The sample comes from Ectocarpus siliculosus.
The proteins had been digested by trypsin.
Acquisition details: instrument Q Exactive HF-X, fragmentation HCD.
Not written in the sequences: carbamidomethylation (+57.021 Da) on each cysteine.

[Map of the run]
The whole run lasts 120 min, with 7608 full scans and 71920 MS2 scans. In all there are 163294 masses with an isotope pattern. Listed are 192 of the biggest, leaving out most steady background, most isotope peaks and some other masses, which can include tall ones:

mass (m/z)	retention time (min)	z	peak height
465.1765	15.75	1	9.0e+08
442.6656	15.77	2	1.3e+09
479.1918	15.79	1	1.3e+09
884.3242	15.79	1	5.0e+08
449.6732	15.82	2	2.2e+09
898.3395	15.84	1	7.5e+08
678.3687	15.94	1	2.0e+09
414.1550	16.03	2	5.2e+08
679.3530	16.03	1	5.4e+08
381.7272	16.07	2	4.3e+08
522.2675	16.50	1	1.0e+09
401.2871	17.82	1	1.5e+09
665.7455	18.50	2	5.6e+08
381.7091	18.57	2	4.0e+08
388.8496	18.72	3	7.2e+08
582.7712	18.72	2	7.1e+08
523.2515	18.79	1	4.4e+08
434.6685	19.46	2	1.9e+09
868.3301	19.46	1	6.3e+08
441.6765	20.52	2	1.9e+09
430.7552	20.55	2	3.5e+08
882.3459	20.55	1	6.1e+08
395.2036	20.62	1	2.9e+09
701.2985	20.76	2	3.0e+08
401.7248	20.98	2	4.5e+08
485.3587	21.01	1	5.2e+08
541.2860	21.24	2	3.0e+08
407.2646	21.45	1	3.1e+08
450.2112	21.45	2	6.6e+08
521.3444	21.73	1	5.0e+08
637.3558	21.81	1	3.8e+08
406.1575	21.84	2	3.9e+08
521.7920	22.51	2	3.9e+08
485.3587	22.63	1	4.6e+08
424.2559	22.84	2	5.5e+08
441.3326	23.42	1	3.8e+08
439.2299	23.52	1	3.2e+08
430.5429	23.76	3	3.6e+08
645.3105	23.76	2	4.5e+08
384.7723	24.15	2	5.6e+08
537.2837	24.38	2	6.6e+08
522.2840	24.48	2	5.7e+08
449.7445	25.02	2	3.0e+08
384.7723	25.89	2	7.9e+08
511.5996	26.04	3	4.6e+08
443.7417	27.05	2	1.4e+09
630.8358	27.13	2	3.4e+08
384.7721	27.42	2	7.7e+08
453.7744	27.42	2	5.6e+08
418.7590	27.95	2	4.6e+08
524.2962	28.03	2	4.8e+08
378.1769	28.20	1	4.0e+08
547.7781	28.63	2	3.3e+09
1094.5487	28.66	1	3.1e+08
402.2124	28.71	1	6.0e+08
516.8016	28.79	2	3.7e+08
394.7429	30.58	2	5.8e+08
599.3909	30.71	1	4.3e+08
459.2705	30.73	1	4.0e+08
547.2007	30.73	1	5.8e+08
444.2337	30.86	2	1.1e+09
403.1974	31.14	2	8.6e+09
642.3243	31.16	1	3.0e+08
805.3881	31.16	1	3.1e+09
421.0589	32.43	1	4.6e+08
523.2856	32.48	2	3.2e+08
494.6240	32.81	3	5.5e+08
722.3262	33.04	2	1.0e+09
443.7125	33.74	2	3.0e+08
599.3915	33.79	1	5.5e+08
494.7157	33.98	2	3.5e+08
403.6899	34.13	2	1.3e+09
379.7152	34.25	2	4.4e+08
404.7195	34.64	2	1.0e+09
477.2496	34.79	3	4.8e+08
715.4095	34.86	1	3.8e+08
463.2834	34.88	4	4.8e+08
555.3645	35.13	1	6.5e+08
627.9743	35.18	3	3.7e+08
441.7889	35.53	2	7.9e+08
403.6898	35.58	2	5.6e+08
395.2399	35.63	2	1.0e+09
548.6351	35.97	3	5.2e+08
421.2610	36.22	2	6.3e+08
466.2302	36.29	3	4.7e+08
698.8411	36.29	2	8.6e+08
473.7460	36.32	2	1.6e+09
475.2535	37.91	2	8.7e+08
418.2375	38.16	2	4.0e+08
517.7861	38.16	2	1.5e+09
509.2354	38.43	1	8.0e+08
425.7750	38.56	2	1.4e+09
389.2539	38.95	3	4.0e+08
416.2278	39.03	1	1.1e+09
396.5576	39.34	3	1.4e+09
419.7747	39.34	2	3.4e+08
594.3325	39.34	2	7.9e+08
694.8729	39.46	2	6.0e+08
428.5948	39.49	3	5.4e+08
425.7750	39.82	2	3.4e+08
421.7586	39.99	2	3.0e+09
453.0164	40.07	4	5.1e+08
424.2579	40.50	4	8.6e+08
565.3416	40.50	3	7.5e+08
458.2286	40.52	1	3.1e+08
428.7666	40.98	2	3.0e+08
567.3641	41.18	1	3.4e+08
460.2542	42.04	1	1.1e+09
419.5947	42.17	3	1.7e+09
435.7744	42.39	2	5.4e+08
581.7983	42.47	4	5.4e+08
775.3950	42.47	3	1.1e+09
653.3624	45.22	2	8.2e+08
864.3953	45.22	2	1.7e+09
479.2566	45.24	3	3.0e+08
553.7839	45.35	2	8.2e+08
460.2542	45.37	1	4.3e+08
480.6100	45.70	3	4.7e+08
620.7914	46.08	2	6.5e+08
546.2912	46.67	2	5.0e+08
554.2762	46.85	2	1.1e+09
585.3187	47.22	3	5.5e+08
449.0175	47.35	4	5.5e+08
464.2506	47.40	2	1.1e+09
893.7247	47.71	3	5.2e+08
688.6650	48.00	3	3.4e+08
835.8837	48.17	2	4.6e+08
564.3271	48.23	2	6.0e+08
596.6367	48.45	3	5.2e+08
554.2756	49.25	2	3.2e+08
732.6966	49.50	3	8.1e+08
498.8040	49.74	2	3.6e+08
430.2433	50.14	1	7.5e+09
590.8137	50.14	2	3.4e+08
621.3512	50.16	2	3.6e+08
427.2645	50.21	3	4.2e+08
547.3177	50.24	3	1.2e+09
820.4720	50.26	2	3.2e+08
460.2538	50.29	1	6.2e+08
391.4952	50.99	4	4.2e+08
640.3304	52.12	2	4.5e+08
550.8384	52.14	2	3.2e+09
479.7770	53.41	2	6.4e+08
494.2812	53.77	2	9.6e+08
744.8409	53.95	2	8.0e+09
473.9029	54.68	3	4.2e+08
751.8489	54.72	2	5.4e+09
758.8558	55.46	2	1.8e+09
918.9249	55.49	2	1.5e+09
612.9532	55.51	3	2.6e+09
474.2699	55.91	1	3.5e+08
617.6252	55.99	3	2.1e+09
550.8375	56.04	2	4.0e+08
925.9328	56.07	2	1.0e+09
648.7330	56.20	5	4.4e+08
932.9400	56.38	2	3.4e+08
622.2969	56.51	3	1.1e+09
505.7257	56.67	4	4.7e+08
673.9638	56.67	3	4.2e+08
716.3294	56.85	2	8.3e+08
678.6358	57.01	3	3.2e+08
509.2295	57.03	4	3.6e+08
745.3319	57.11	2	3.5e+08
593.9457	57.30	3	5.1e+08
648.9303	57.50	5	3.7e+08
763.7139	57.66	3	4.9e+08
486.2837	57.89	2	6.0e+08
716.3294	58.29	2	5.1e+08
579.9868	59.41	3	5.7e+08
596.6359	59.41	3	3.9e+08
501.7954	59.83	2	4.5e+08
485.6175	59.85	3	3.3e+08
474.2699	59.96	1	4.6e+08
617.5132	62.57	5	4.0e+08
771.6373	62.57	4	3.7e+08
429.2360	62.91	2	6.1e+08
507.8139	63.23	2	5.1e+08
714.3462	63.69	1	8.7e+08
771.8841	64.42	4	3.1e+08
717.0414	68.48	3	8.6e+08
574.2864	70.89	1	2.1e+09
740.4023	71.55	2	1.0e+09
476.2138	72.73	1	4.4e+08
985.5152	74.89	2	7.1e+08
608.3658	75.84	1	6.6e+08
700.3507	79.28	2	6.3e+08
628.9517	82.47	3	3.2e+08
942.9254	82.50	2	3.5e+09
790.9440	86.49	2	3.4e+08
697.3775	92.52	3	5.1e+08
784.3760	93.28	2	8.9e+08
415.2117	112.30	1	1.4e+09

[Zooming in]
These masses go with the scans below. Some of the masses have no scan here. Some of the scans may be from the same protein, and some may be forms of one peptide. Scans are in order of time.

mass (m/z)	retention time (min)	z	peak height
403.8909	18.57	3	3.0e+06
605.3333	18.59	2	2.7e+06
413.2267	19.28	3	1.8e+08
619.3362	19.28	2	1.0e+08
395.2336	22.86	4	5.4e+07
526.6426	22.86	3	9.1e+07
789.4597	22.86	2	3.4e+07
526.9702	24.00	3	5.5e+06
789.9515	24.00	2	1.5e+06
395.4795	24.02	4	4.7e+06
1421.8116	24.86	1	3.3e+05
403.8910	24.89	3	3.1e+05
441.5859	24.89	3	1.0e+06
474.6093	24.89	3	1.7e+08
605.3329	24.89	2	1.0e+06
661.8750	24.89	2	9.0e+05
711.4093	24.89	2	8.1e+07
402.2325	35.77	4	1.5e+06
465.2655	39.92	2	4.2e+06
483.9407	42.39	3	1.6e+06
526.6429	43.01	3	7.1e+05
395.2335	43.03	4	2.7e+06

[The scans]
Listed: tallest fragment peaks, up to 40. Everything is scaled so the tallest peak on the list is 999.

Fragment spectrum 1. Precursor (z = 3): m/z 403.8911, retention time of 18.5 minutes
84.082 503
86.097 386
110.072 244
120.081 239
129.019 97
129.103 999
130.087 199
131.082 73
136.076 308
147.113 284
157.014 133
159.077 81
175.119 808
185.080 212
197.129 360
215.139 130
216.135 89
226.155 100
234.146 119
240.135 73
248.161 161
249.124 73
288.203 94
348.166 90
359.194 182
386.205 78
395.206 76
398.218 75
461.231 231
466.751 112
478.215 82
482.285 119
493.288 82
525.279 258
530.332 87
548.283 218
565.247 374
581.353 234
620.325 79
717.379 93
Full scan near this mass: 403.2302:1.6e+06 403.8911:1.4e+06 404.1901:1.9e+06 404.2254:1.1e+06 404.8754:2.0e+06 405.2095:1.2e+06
Possible identities: {"KQVHPDTGISK": "85%"}
Source protein: Histone H2B (Esi_0037_0094, D7FWI8)
Ions assigned: y1 147.113 | y2 234.146 | y6 620.325 | y7 717.379 | y7(2+) 359.194 | b4 493.288 | y1-H2O 129.103 | y1-NH3 130.087 | y2-H2O 216.135 | b2-NH3 240.135 | precursor-NH3(3+) 398.218 | K-NH3 immonium 84.082 | L/I immonium 86.097 | H immonium 110.072

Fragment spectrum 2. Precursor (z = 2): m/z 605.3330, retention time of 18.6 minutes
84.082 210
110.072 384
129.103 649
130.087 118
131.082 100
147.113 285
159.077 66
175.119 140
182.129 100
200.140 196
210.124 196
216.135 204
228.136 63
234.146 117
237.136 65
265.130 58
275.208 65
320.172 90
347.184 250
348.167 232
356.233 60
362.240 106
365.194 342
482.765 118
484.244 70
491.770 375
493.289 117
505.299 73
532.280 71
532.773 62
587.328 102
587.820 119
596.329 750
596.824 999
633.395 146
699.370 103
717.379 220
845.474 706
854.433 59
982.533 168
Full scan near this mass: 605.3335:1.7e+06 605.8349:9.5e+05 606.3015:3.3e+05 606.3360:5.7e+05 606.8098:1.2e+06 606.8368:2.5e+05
Possible identities: unassigned

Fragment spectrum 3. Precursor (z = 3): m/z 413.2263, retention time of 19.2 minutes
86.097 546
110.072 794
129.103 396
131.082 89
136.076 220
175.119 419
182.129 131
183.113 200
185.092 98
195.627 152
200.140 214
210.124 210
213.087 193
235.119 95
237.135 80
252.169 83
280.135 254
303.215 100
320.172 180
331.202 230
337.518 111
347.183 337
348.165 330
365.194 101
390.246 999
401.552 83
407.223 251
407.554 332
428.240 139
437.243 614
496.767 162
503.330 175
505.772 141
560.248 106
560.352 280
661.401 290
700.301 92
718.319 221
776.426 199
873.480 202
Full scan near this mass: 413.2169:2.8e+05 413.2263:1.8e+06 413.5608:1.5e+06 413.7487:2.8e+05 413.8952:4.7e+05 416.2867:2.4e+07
Possible identities: {"QVHPDTGISKR": "99%"}
Source protein: Histone H2B (Esi_0037_0094, D7FWI8)
Ions assigned: y1 175.119 | y2 303.215 | y3 390.246 | y3(2+) 195.627 | y4 503.330 | y4(2+) 252.169 | y5 560.352 | y6 661.401 | y6(2+) 331.202 | y7 776.426 | y8 873.480 | y8(2+) 437.243 | y9(2+) 505.772 | y9(3+) 337.518 | b3 365.194 | y8-H2O(2+) 428.240 | y9-H2O(2+) 496.767 | b2-H2O 210.124 | b3-H2O 347.183 | b3-NH3 348.165 | b5-NH3 560.248 | b5-H2O(2+) 280.135 | b7-NH3 718.319 | a2 200.140 | precursor-H2O(3+) 407.223 | precursor-NH3(3+) 407.554 | int PD-CO 185.092 | int PD 213.087 | int HP 235.119 | int VH 237.135 | L/I immonium 86.097 | H immonium 110.072

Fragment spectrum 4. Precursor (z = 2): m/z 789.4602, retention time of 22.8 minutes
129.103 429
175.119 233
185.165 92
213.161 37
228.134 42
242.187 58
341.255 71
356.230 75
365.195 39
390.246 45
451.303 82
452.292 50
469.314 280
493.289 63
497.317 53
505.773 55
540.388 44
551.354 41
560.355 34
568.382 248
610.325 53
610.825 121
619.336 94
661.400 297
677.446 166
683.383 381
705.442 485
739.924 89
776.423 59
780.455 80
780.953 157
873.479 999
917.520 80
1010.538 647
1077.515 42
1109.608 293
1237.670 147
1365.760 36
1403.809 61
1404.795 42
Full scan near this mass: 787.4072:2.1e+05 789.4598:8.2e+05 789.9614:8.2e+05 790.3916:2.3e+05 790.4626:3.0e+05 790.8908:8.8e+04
Against scan 3, the neutral mass is about 340.25 Da heavier. The peaks in common include that scan's y1, y3, y5, y6, y7, y8 and y9(2+). Shifted by that mass: that scan's b3 to 705.442 (b6 here).
Possible identities: {"VLKQVHPDTGISKR": "99%"}
Source protein: Histone H2B (Esi_0037_0094, D7FWI8)
Ions assigned: y1 175.119 | y3 390.246 | y5 560.355 | y6 661.400 | y7 776.423 | y8 873.479 | y9 1010.538 | y9(2+) 505.773 | y10 1109.608 | y11 1237.670 | y11(2+) 619.336 | y12 1365.760 | y12(2+) 683.383 | y13(2+) 739.924 | b2 213.161 | b3 341.255 | b4 469.314 | b5 568.382 | b6 705.442 | b8 917.520 | b13 1403.809 | y11-H2O(2+) 610.325 | y11-NH3(2+) 610.825 | b4-H2O 451.303 | b5-NH3 551.354 | a2 185.165 | a5 540.388 | a6 677.446 | precursor-H2O(2+) 780.455 | precursor-NH3(2+) 780.953 | int QV 228.134 | int LK 242.187 | int KQV 356.230 | int QVH 365.195 | int KQVH 493.289

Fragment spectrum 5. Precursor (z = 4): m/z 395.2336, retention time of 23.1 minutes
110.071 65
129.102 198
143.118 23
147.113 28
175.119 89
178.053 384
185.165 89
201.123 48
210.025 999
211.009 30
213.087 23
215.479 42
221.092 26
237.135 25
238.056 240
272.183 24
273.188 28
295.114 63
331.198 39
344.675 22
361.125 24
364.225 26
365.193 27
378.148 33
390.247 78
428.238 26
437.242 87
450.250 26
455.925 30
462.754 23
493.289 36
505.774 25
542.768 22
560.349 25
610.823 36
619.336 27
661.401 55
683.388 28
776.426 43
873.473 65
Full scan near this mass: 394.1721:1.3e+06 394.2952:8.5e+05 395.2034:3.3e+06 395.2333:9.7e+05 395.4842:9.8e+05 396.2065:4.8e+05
Same neutral mass as scan 4, at another charge and at about the same time. The peaks in common include that scan's y3, y5, y6, y7, y8, y9(2+), y11(2+) and y12(2+).
Possible identities: {"VLKQVHPDTGISKR": "99%"}
Source protein: Histone H2B (Esi_0037_0094, D7FWI8)
Ions assigned: y1 175.119 | y3 390.247 | y5 560.349 | y6 661.401 | y6(2+) 331.198 | y7 776.426 | y8 873.473 | y8(2+) 437.242 | y9(2+) 505.774 | y11(2+) 619.336 | y12(2+) 683.388 | y12(3+) 455.925 | y8-H2O(2+) 428.238 | y11-NH3(2+) 610.823 | a2 185.165 | int QVH 365.193 | int KQVH 493.289 | H immonium 110.071

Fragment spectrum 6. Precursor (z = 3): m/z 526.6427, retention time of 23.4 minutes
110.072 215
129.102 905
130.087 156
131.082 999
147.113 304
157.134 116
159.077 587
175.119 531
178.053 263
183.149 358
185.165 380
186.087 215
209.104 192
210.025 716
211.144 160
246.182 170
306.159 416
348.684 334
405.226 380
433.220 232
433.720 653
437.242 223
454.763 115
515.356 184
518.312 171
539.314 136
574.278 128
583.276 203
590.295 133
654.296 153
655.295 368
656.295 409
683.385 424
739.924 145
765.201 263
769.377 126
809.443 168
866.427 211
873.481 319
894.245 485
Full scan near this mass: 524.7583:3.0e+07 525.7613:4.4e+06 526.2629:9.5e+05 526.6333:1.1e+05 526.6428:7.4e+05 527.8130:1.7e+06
The same neutral mass as scan 4, in a different charge state. The peaks in common include that scan's y1, y8, y12(2+) and y13(2+).
Possible identities: {"VLKQVHPDTGISKR": "90%"}
Source protein: Histone H2B (Esi_0037_0094, D7FWI8)
Ions assigned: y1 175.119 | y8 873.481 | y8(2+) 437.242 | y12(2+) 683.385 | y13(2+) 739.924 | a2 185.165 | H immonium 110.072

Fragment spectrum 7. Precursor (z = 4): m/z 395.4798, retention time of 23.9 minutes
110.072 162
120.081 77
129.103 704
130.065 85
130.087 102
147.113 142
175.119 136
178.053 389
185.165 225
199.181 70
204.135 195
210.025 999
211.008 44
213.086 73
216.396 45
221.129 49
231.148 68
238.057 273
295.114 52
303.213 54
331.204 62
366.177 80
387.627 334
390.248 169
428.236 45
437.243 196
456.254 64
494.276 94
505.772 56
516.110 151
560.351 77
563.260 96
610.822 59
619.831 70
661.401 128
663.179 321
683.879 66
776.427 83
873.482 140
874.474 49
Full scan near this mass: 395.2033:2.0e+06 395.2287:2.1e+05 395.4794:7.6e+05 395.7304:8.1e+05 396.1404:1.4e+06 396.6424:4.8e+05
Against scan 6, this peptide measures about 0.98 Da heavier. The peaks in common include that scan's y1, y8 and y8(2+). Shifted by that mass, divided by the ion's charge: that scan's y12(2+) to 683.879.
Possible identities: {"VLKQ[Deamidated]VHPDTGISKR": "95%"}
Source protein: Histone H2B (Esi_0037_0094, D7FWI8)
Ions assigned: y1 175.119 | y2 303.213 | y3 390.248 | y5 560.351 | y6 661.401 | y6(2+) 331.204 | y7 776.427 | y8 873.482 | y8(2+) 437.243 | y9(2+) 505.772 | y11(2+) 619.831 | y12(2+) 683.879 | y12(3+) 456.254 | y8-H2O(2+) 428.236 | y11-H2O(2+) 610.822 | a2 185.165 | int Q[Deamidated]VH 366.177 | int KQ[Deamidated]VH 494.276 | H immonium 110.072

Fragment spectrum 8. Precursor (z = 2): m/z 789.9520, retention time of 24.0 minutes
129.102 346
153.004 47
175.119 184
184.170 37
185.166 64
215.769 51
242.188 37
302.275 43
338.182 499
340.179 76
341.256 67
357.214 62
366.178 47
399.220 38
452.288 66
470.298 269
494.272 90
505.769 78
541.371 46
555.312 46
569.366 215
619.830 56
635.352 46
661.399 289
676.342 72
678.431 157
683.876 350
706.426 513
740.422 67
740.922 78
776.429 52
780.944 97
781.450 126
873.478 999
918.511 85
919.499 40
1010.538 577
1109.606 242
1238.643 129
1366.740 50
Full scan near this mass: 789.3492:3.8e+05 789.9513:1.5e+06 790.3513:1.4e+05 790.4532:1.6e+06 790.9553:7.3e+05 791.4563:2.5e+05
Same neutral mass as scan 7, at another charge and at about the same time. Shared peaks include that scan's y1, y6, y7, y8, y9(2+), y11(2+) and y12(2+).
Possible identities: {"VLKQ[Deamidated]VHPDTGISKR": "99%"}
Source protein: Histone H2B (Esi_0037_0094, D7FWI8)
Ions assigned: y1 175.119 | y6 661.399 | y7 776.429 | y8 873.478 | y9 1010.538 | y9(2+) 505.769 | y10 1109.606 | y10(2+) 555.312 | y11 1238.643 | y11(2+) 619.830 | y12 1366.740 | y12(2+) 683.876 | y13(2+) 740.422 | b3 341.256 | b4 470.298 | b5 569.366 | b6 706.426 | b8 918.511 | b4-H2O 452.288 | a2 185.166 | a5 541.371 | a6 678.431 | precursor-H2O(2+) 780.944 | int LK 242.188 | int KQ[Deamidated]V 357.214 | int Q[Deamidated]VH 366.178 | int KQ[Deamidated]VH 494.272 | y13(2+) isotope 740.922 | precursor-H2O(2+) isotope 781.450

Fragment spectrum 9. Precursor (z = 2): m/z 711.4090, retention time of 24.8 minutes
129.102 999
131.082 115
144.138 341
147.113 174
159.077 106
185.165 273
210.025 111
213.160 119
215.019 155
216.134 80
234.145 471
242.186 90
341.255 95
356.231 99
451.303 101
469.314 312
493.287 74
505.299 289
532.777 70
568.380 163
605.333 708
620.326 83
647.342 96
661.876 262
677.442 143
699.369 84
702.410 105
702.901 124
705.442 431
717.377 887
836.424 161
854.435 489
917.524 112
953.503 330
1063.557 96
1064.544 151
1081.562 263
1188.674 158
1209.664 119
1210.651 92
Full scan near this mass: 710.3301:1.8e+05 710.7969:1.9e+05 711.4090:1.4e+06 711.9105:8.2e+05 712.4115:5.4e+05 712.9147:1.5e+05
Relative to scan 5, this peptide measures about 156.10 Da lighter. Moved by the same mass, divided by the ion's charge: scan 5's y3 to 234.145 (y2 here), y6 to 505.299 (y5 here), y7 to 620.326 (y6 here), y8 to 717.377 (y7 here), y12(2+) to 605.333 (y11(2+) here).
Possible identities: {"VLKQVHPDTGISK": "99%"}
Source protein: Histone H2B (Esi_0037_0094, D7FWI8)
Ions assigned: y1 147.113 | y2 234.145 | y5 505.299 | y6 620.326 | y7 717.377 | y8 854.435 | y9 953.503 | y10 1081.562 | y11 1209.664 | y11(2+) 605.333 | y12(2+) 661.876 | b2 213.160 | b3 341.255 | b4 469.314 | b5 568.380 | b6 705.442 | b8 917.524 | b11 1188.674 | y1-H2O 129.102 | y2-H2O 216.134 | y7-H2O 699.369 | y8-H2O 836.424 | y10-H2O 1063.557 | y10-NH3 1064.544 | y10-NH3(2+) 532.777 | b4-H2O 451.303 | a2 185.165 | a6 677.442 | precursor-H2O(2+) 702.410 | precursor-NH3(2+) 702.901 | int TG-CO 131.082 | int TG 159.077 | int LK 242.186 | int KQV 356.231 | int KQVH 493.287

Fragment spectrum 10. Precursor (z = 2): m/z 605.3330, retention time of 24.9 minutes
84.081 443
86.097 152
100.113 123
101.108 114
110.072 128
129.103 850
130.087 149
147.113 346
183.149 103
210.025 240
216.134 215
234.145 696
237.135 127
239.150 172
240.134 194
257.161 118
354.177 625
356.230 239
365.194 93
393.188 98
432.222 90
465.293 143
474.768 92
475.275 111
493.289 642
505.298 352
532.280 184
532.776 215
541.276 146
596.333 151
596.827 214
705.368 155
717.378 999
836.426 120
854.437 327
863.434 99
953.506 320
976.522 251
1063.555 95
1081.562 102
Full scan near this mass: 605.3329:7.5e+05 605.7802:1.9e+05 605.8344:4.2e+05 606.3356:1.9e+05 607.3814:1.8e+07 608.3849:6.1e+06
Same neutral mass as scan 1, at another charge, but 6 min later. Recurring here: that scan's b4, y1, y2 and y7.
Possible identities: {"KQVHPDTGISK": "99%"}
Source protein: Histone H2B (Esi_0037_0094, D7FWI8)
Ions assigned: y1 147.113 | y2 234.145 | y5 505.298 | y7 717.378 | y8 854.437 | y9 953.506 | y10 1081.562 | b2 257.161 | b3 356.230 | b4 493.289 | b6 705.368 | b8 863.434 | b8(2+) 432.222 | b9 976.522 | b10 1063.555 | b10(2+) 532.280 | y1-H2O 129.103 | y1-NH3 130.087 | y2-H2O 216.134 | y8-H2O 836.426 | y10-NH3(2+) 532.776 | b2-H2O 239.150 | b2-NH3 240.134 | b4-H2O 475.275 | a1 101.108 | a4 465.293 | precursor-H2O(2+) 596.333 | int VH 237.135 | int QVH 365.194 | K-NH3 immonium 84.081 | L/I immonium 86.097 | H immonium 110.072

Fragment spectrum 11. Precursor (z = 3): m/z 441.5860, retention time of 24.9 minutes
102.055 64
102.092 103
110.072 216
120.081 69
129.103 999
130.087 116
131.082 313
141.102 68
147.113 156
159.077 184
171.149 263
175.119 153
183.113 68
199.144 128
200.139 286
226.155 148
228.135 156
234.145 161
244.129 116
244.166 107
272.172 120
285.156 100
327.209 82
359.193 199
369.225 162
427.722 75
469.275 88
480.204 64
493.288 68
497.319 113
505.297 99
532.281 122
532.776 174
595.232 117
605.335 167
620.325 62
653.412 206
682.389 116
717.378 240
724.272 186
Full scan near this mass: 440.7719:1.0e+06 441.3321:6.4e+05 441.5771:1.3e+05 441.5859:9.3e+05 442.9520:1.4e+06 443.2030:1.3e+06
Against scan 9, the neutral mass is about 99.07 Da lighter. The two peak together, so the shorter may have broken off the longer in the ion source. Shared peaks include scan 9's y1, y2, y5, y6, y7 and y11(2+).
Possible identities: {"LKQVHPDTGISK": "99%"}
Source protein: Histone H2B (Esi_0037_0094, D7FWI8)
Ions assigned: y1 147.113 | y2 234.145 | y5 505.297 | y6 620.325 | y7 717.378 | y7(2+) 359.193 | y8(2+) 427.722 | y11(2+) 605.335 | y1-H2O 129.103 | y1-NH3 130.087 | y10-H2O(2+) 532.281 | y10-NH3(2+) 532.776 | b4-H2O(2+) 226.155 | int KQVH 493.288 | H immonium 110.072

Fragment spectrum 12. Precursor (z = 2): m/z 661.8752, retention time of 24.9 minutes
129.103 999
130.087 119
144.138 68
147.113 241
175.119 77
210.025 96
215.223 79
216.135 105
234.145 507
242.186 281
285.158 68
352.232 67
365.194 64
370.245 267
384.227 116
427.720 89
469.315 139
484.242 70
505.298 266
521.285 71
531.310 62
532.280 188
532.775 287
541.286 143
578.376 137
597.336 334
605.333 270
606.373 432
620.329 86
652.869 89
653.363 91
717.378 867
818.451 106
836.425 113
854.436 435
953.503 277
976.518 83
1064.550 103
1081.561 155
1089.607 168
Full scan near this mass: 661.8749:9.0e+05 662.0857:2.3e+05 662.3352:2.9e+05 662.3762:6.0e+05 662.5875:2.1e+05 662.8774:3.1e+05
The same neutral mass as scan 11, at another charge and at about the same time. Shared peaks include that scan's y1, y2, y5, y6, y7, y8(2+) and y11(2+).
Possible identities: {"LKQVHPDTGISK": "99%"}
Source protein: Histone H2B (Esi_0037_0094, D7FWI8)
Ions assigned: y1 147.113 | y2 234.145 | y5 505.298 | y6 620.329 | y7 717.378 | y8 854.436 | y8(2+) 427.720 | y9 953.503 | y10 1081.561 | y10(2+) 541.286 | y11(2+) 605.333 | b2 242.186 | b3 370.245 | b4 469.315 | b5 606.373 | b7 818.451 | b9 976.518 | b10 1089.607 | y1-H2O 129.103 | y1-NH3 130.087 | y2-H2O 216.135 | y8-H2O 836.425 | y10-H2O(2+) 532.280 | y10-NH3(2+) 532.775 | b3-H2O 352.232 | a5 578.376 | precursor-H2O(2+) 652.869 | precursor-NH3(2+) 653.363 | int QVH 365.194 | int PDTGI 484.242

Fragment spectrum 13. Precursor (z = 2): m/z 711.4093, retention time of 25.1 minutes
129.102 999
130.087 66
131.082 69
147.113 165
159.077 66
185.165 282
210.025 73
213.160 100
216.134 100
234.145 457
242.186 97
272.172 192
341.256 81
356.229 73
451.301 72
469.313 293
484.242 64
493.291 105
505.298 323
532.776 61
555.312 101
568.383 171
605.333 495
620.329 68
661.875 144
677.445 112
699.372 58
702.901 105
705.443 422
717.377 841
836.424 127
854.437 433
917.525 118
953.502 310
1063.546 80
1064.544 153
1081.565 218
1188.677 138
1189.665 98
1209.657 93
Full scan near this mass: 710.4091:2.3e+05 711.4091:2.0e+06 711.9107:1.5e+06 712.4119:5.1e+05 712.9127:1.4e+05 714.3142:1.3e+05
The same precursor as scan 9 and at about the same time. Shared peaks include that scan's y6, y7, y8, y9, y10, y11, y11(2+) and y12(2+).
Possible identities: {"VLKQVHPDTGISK": "99%"}
Source protein: Histone H2B (Esi_0037_0094, D7FWI8)
Ions assigned: y1 147.113 | y2 234.145 | y5 505.298 | y6 620.329 | y7 717.377 | y8 854.437 | y9 953.502 | y10 1081.565 | y11 1209.657 | y11(2+) 605.333 | y12(2+) 661.875 | b2 213.160 | b3 341.256 | b4 469.313 | b5 568.383 | b6 705.443 | b8 917.525 | b11 1188.677 | y1-H2O 129.102 | y1-NH3 130.087 | y2-H2O 216.134 | y7-H2O 699.372 | y8-H2O 836.424 | y10-H2O 1063.546 | y10-NH3 1064.544 | y10-NH3(2+) 532.776 | b4-H2O 451.301 | a2 185.165 | a6 677.445 | precursor-NH3(2+) 702.901 | int TG-CO 131.082 | int TG 159.077 | int LK 242.186 | int KQV 356.229 | int PDTGI 484.242 | int KQVH 493.291

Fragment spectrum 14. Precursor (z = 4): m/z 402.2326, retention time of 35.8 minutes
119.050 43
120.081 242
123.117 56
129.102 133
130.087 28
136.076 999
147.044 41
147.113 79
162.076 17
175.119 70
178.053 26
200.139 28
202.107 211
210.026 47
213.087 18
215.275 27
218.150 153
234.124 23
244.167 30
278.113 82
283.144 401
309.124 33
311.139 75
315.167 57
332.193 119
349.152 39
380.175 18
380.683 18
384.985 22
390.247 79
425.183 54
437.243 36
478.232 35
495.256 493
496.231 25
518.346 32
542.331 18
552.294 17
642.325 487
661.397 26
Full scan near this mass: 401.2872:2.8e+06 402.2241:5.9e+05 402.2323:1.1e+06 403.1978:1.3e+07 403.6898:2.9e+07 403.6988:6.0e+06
Possible identities: {"[Formyl]-VLKQVHPDTGISKR": "35%"}
Source protein: Histone H2B (Esi_0037_0094, D7FWI8), if the peptide is right
Ions assigned: y1 175.119 | y3 390.247 | y6 661.397 | y8(2+) 437.243 | b10(2+) 552.294

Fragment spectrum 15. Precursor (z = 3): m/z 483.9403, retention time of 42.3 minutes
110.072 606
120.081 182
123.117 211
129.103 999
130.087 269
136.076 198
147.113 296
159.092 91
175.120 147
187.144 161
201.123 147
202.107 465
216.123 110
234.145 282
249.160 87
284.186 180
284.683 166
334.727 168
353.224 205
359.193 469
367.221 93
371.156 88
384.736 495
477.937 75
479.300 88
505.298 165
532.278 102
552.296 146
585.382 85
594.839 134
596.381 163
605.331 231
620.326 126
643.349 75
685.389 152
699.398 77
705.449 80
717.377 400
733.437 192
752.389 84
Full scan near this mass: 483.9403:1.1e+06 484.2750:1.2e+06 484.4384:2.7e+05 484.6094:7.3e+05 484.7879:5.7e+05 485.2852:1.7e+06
Against scan 13, this peptide measures about 28.00 Da heavier. Shared peaks include scan 13's y1, y2, y5, y6, y7 and y11(2+). Shifted by that mass: scan 13's b5 to 596.381, b6 to 733.437.
Possible identities: {"[Formyl]-VLKQVHPDTGISK": "80%"}
Source protein: Histone H2B (Esi_0037_0094, D7FWI8), if the peptide is right
Ions assigned: y1 147.113 | y2 234.145 | y5 505.298 | y6 620.326 | y7 717.377 | y7(2+) 359.193 | y11(2+) 605.331 | b4(2+) 249.160 | b5 596.381 | b6 733.437 | b6(2+) 367.221 | b10(2+) 552.296 | y1-H2O 129.103 | y1-NH3 130.087 | y10-H2O(2+) 532.278 | b4-H2O 479.300 | b12-H2O(2+) 643.349 | precursor-H2O(3+) 477.937 | int IS 201.123 | int PDTG 371.156 | H immonium 110.072

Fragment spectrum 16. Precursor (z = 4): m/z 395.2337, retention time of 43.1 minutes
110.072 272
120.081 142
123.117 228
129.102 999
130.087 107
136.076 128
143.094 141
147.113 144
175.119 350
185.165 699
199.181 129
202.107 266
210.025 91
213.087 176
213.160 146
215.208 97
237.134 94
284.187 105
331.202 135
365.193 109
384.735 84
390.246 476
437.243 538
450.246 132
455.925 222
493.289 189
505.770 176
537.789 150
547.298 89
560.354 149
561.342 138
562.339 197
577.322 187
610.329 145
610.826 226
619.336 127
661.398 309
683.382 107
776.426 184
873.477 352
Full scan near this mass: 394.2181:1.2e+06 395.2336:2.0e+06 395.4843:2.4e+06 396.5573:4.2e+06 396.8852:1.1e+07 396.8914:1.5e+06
Same neutral mass as scan 4, in a different charge state, but 20 min later. The peaks in common include scan 4's y3, y5, y6, y7, y8, y9(2+), y11(2+) and y12(2+).
Possible identities: {"VLKQVHPDTGISKR": "99%"}
Source protein: Histone H2B (Esi_0037_0094, D7FWI8)
Ions assigned: y1 175.119 | y3 390.246 | y5 560.354 | y6 661.398 | y6(2+) 331.202 | y7 776.426 | y8 873.477 | y8(2+) 437.243 | y9(2+) 505.770 | y11(2+) 619.336 | y12(2+) 683.382 | y12(3+) 455.925 | b2 213.160 | y11-H2O(2+) 610.329 | y11-NH3(2+) 610.826 | a2 185.165 | int PD 213.087 | int VH 237.134 | int QVH 365.193 | int KQVH 493.289 | H immonium 110.072

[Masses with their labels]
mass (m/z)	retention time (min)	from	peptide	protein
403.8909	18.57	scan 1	KQVHPDTGISK	Histone H2B (D7FWI8)
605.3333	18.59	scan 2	unlabelled	-
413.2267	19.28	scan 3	QVHPDTGISKR	Histone H2B (D7FWI8)
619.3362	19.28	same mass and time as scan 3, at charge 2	QVHPDTGISKR	Histone H2B (D7FWI8)
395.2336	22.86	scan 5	VLKQVHPDTGISKR	Histone H2B (D7FWI8)
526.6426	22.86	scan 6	VLKQVHPDTGISKR	Histone H2B (D7FWI8)
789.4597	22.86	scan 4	VLKQVHPDTGISKR	Histone H2B (D7FWI8)
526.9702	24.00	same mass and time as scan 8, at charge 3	VLKQ[Deamidated]VHPDTGISKR	Histone H2B (D7FWI8)
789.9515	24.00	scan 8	VLKQ[Deamidated]VHPDTGISKR	Histone H2B (D7FWI8)
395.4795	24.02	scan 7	VLKQ[Deamidated]VHPDTGISKR	Histone H2B (D7FWI8)
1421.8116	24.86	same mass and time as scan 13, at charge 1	VLKQVHPDTGISK	Histone H2B (D7FWI8)
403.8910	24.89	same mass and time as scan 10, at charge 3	KQVHPDTGISK	Histone H2B (D7FWI8)
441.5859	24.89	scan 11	LKQVHPDTGISK	Histone H2B (D7FWI8)
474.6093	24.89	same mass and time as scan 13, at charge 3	VLKQVHPDTGISK	Histone H2B (D7FWI8)
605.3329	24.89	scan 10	KQVHPDTGISK	Histone H2B (D7FWI8)
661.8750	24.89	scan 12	LKQVHPDTGISK	Histone H2B (D7FWI8)
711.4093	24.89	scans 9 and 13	VLKQVHPDTGISK	Histone H2B (D7FWI8)
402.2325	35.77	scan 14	[Formyl]-VLKQVHPDTGISKR (only a guess)	Histone H2B (D7FWI8), if the peptide is right
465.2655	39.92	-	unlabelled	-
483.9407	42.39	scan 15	[Formyl]-VLKQVHPDTGISK (uncertain)	Histone H2B (D7FWI8), if the peptide is right
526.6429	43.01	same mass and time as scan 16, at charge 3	VLKQVHPDTGISKR	Histone H2B (D7FWI8)
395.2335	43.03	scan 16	VLKQVHPDTGISKR	Histone H2B (D7FWI8)

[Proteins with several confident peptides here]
- Scans 1, 3, 4, 5, 6, 7, 8, 9, 10, 11, 12, 13 and 16: 5 peptides of Histone H2B (Esi_0037_0094, D7FWI8). These scans cover residues 36-49 of its 116 residues. Scans 14 and 15 may belong here too.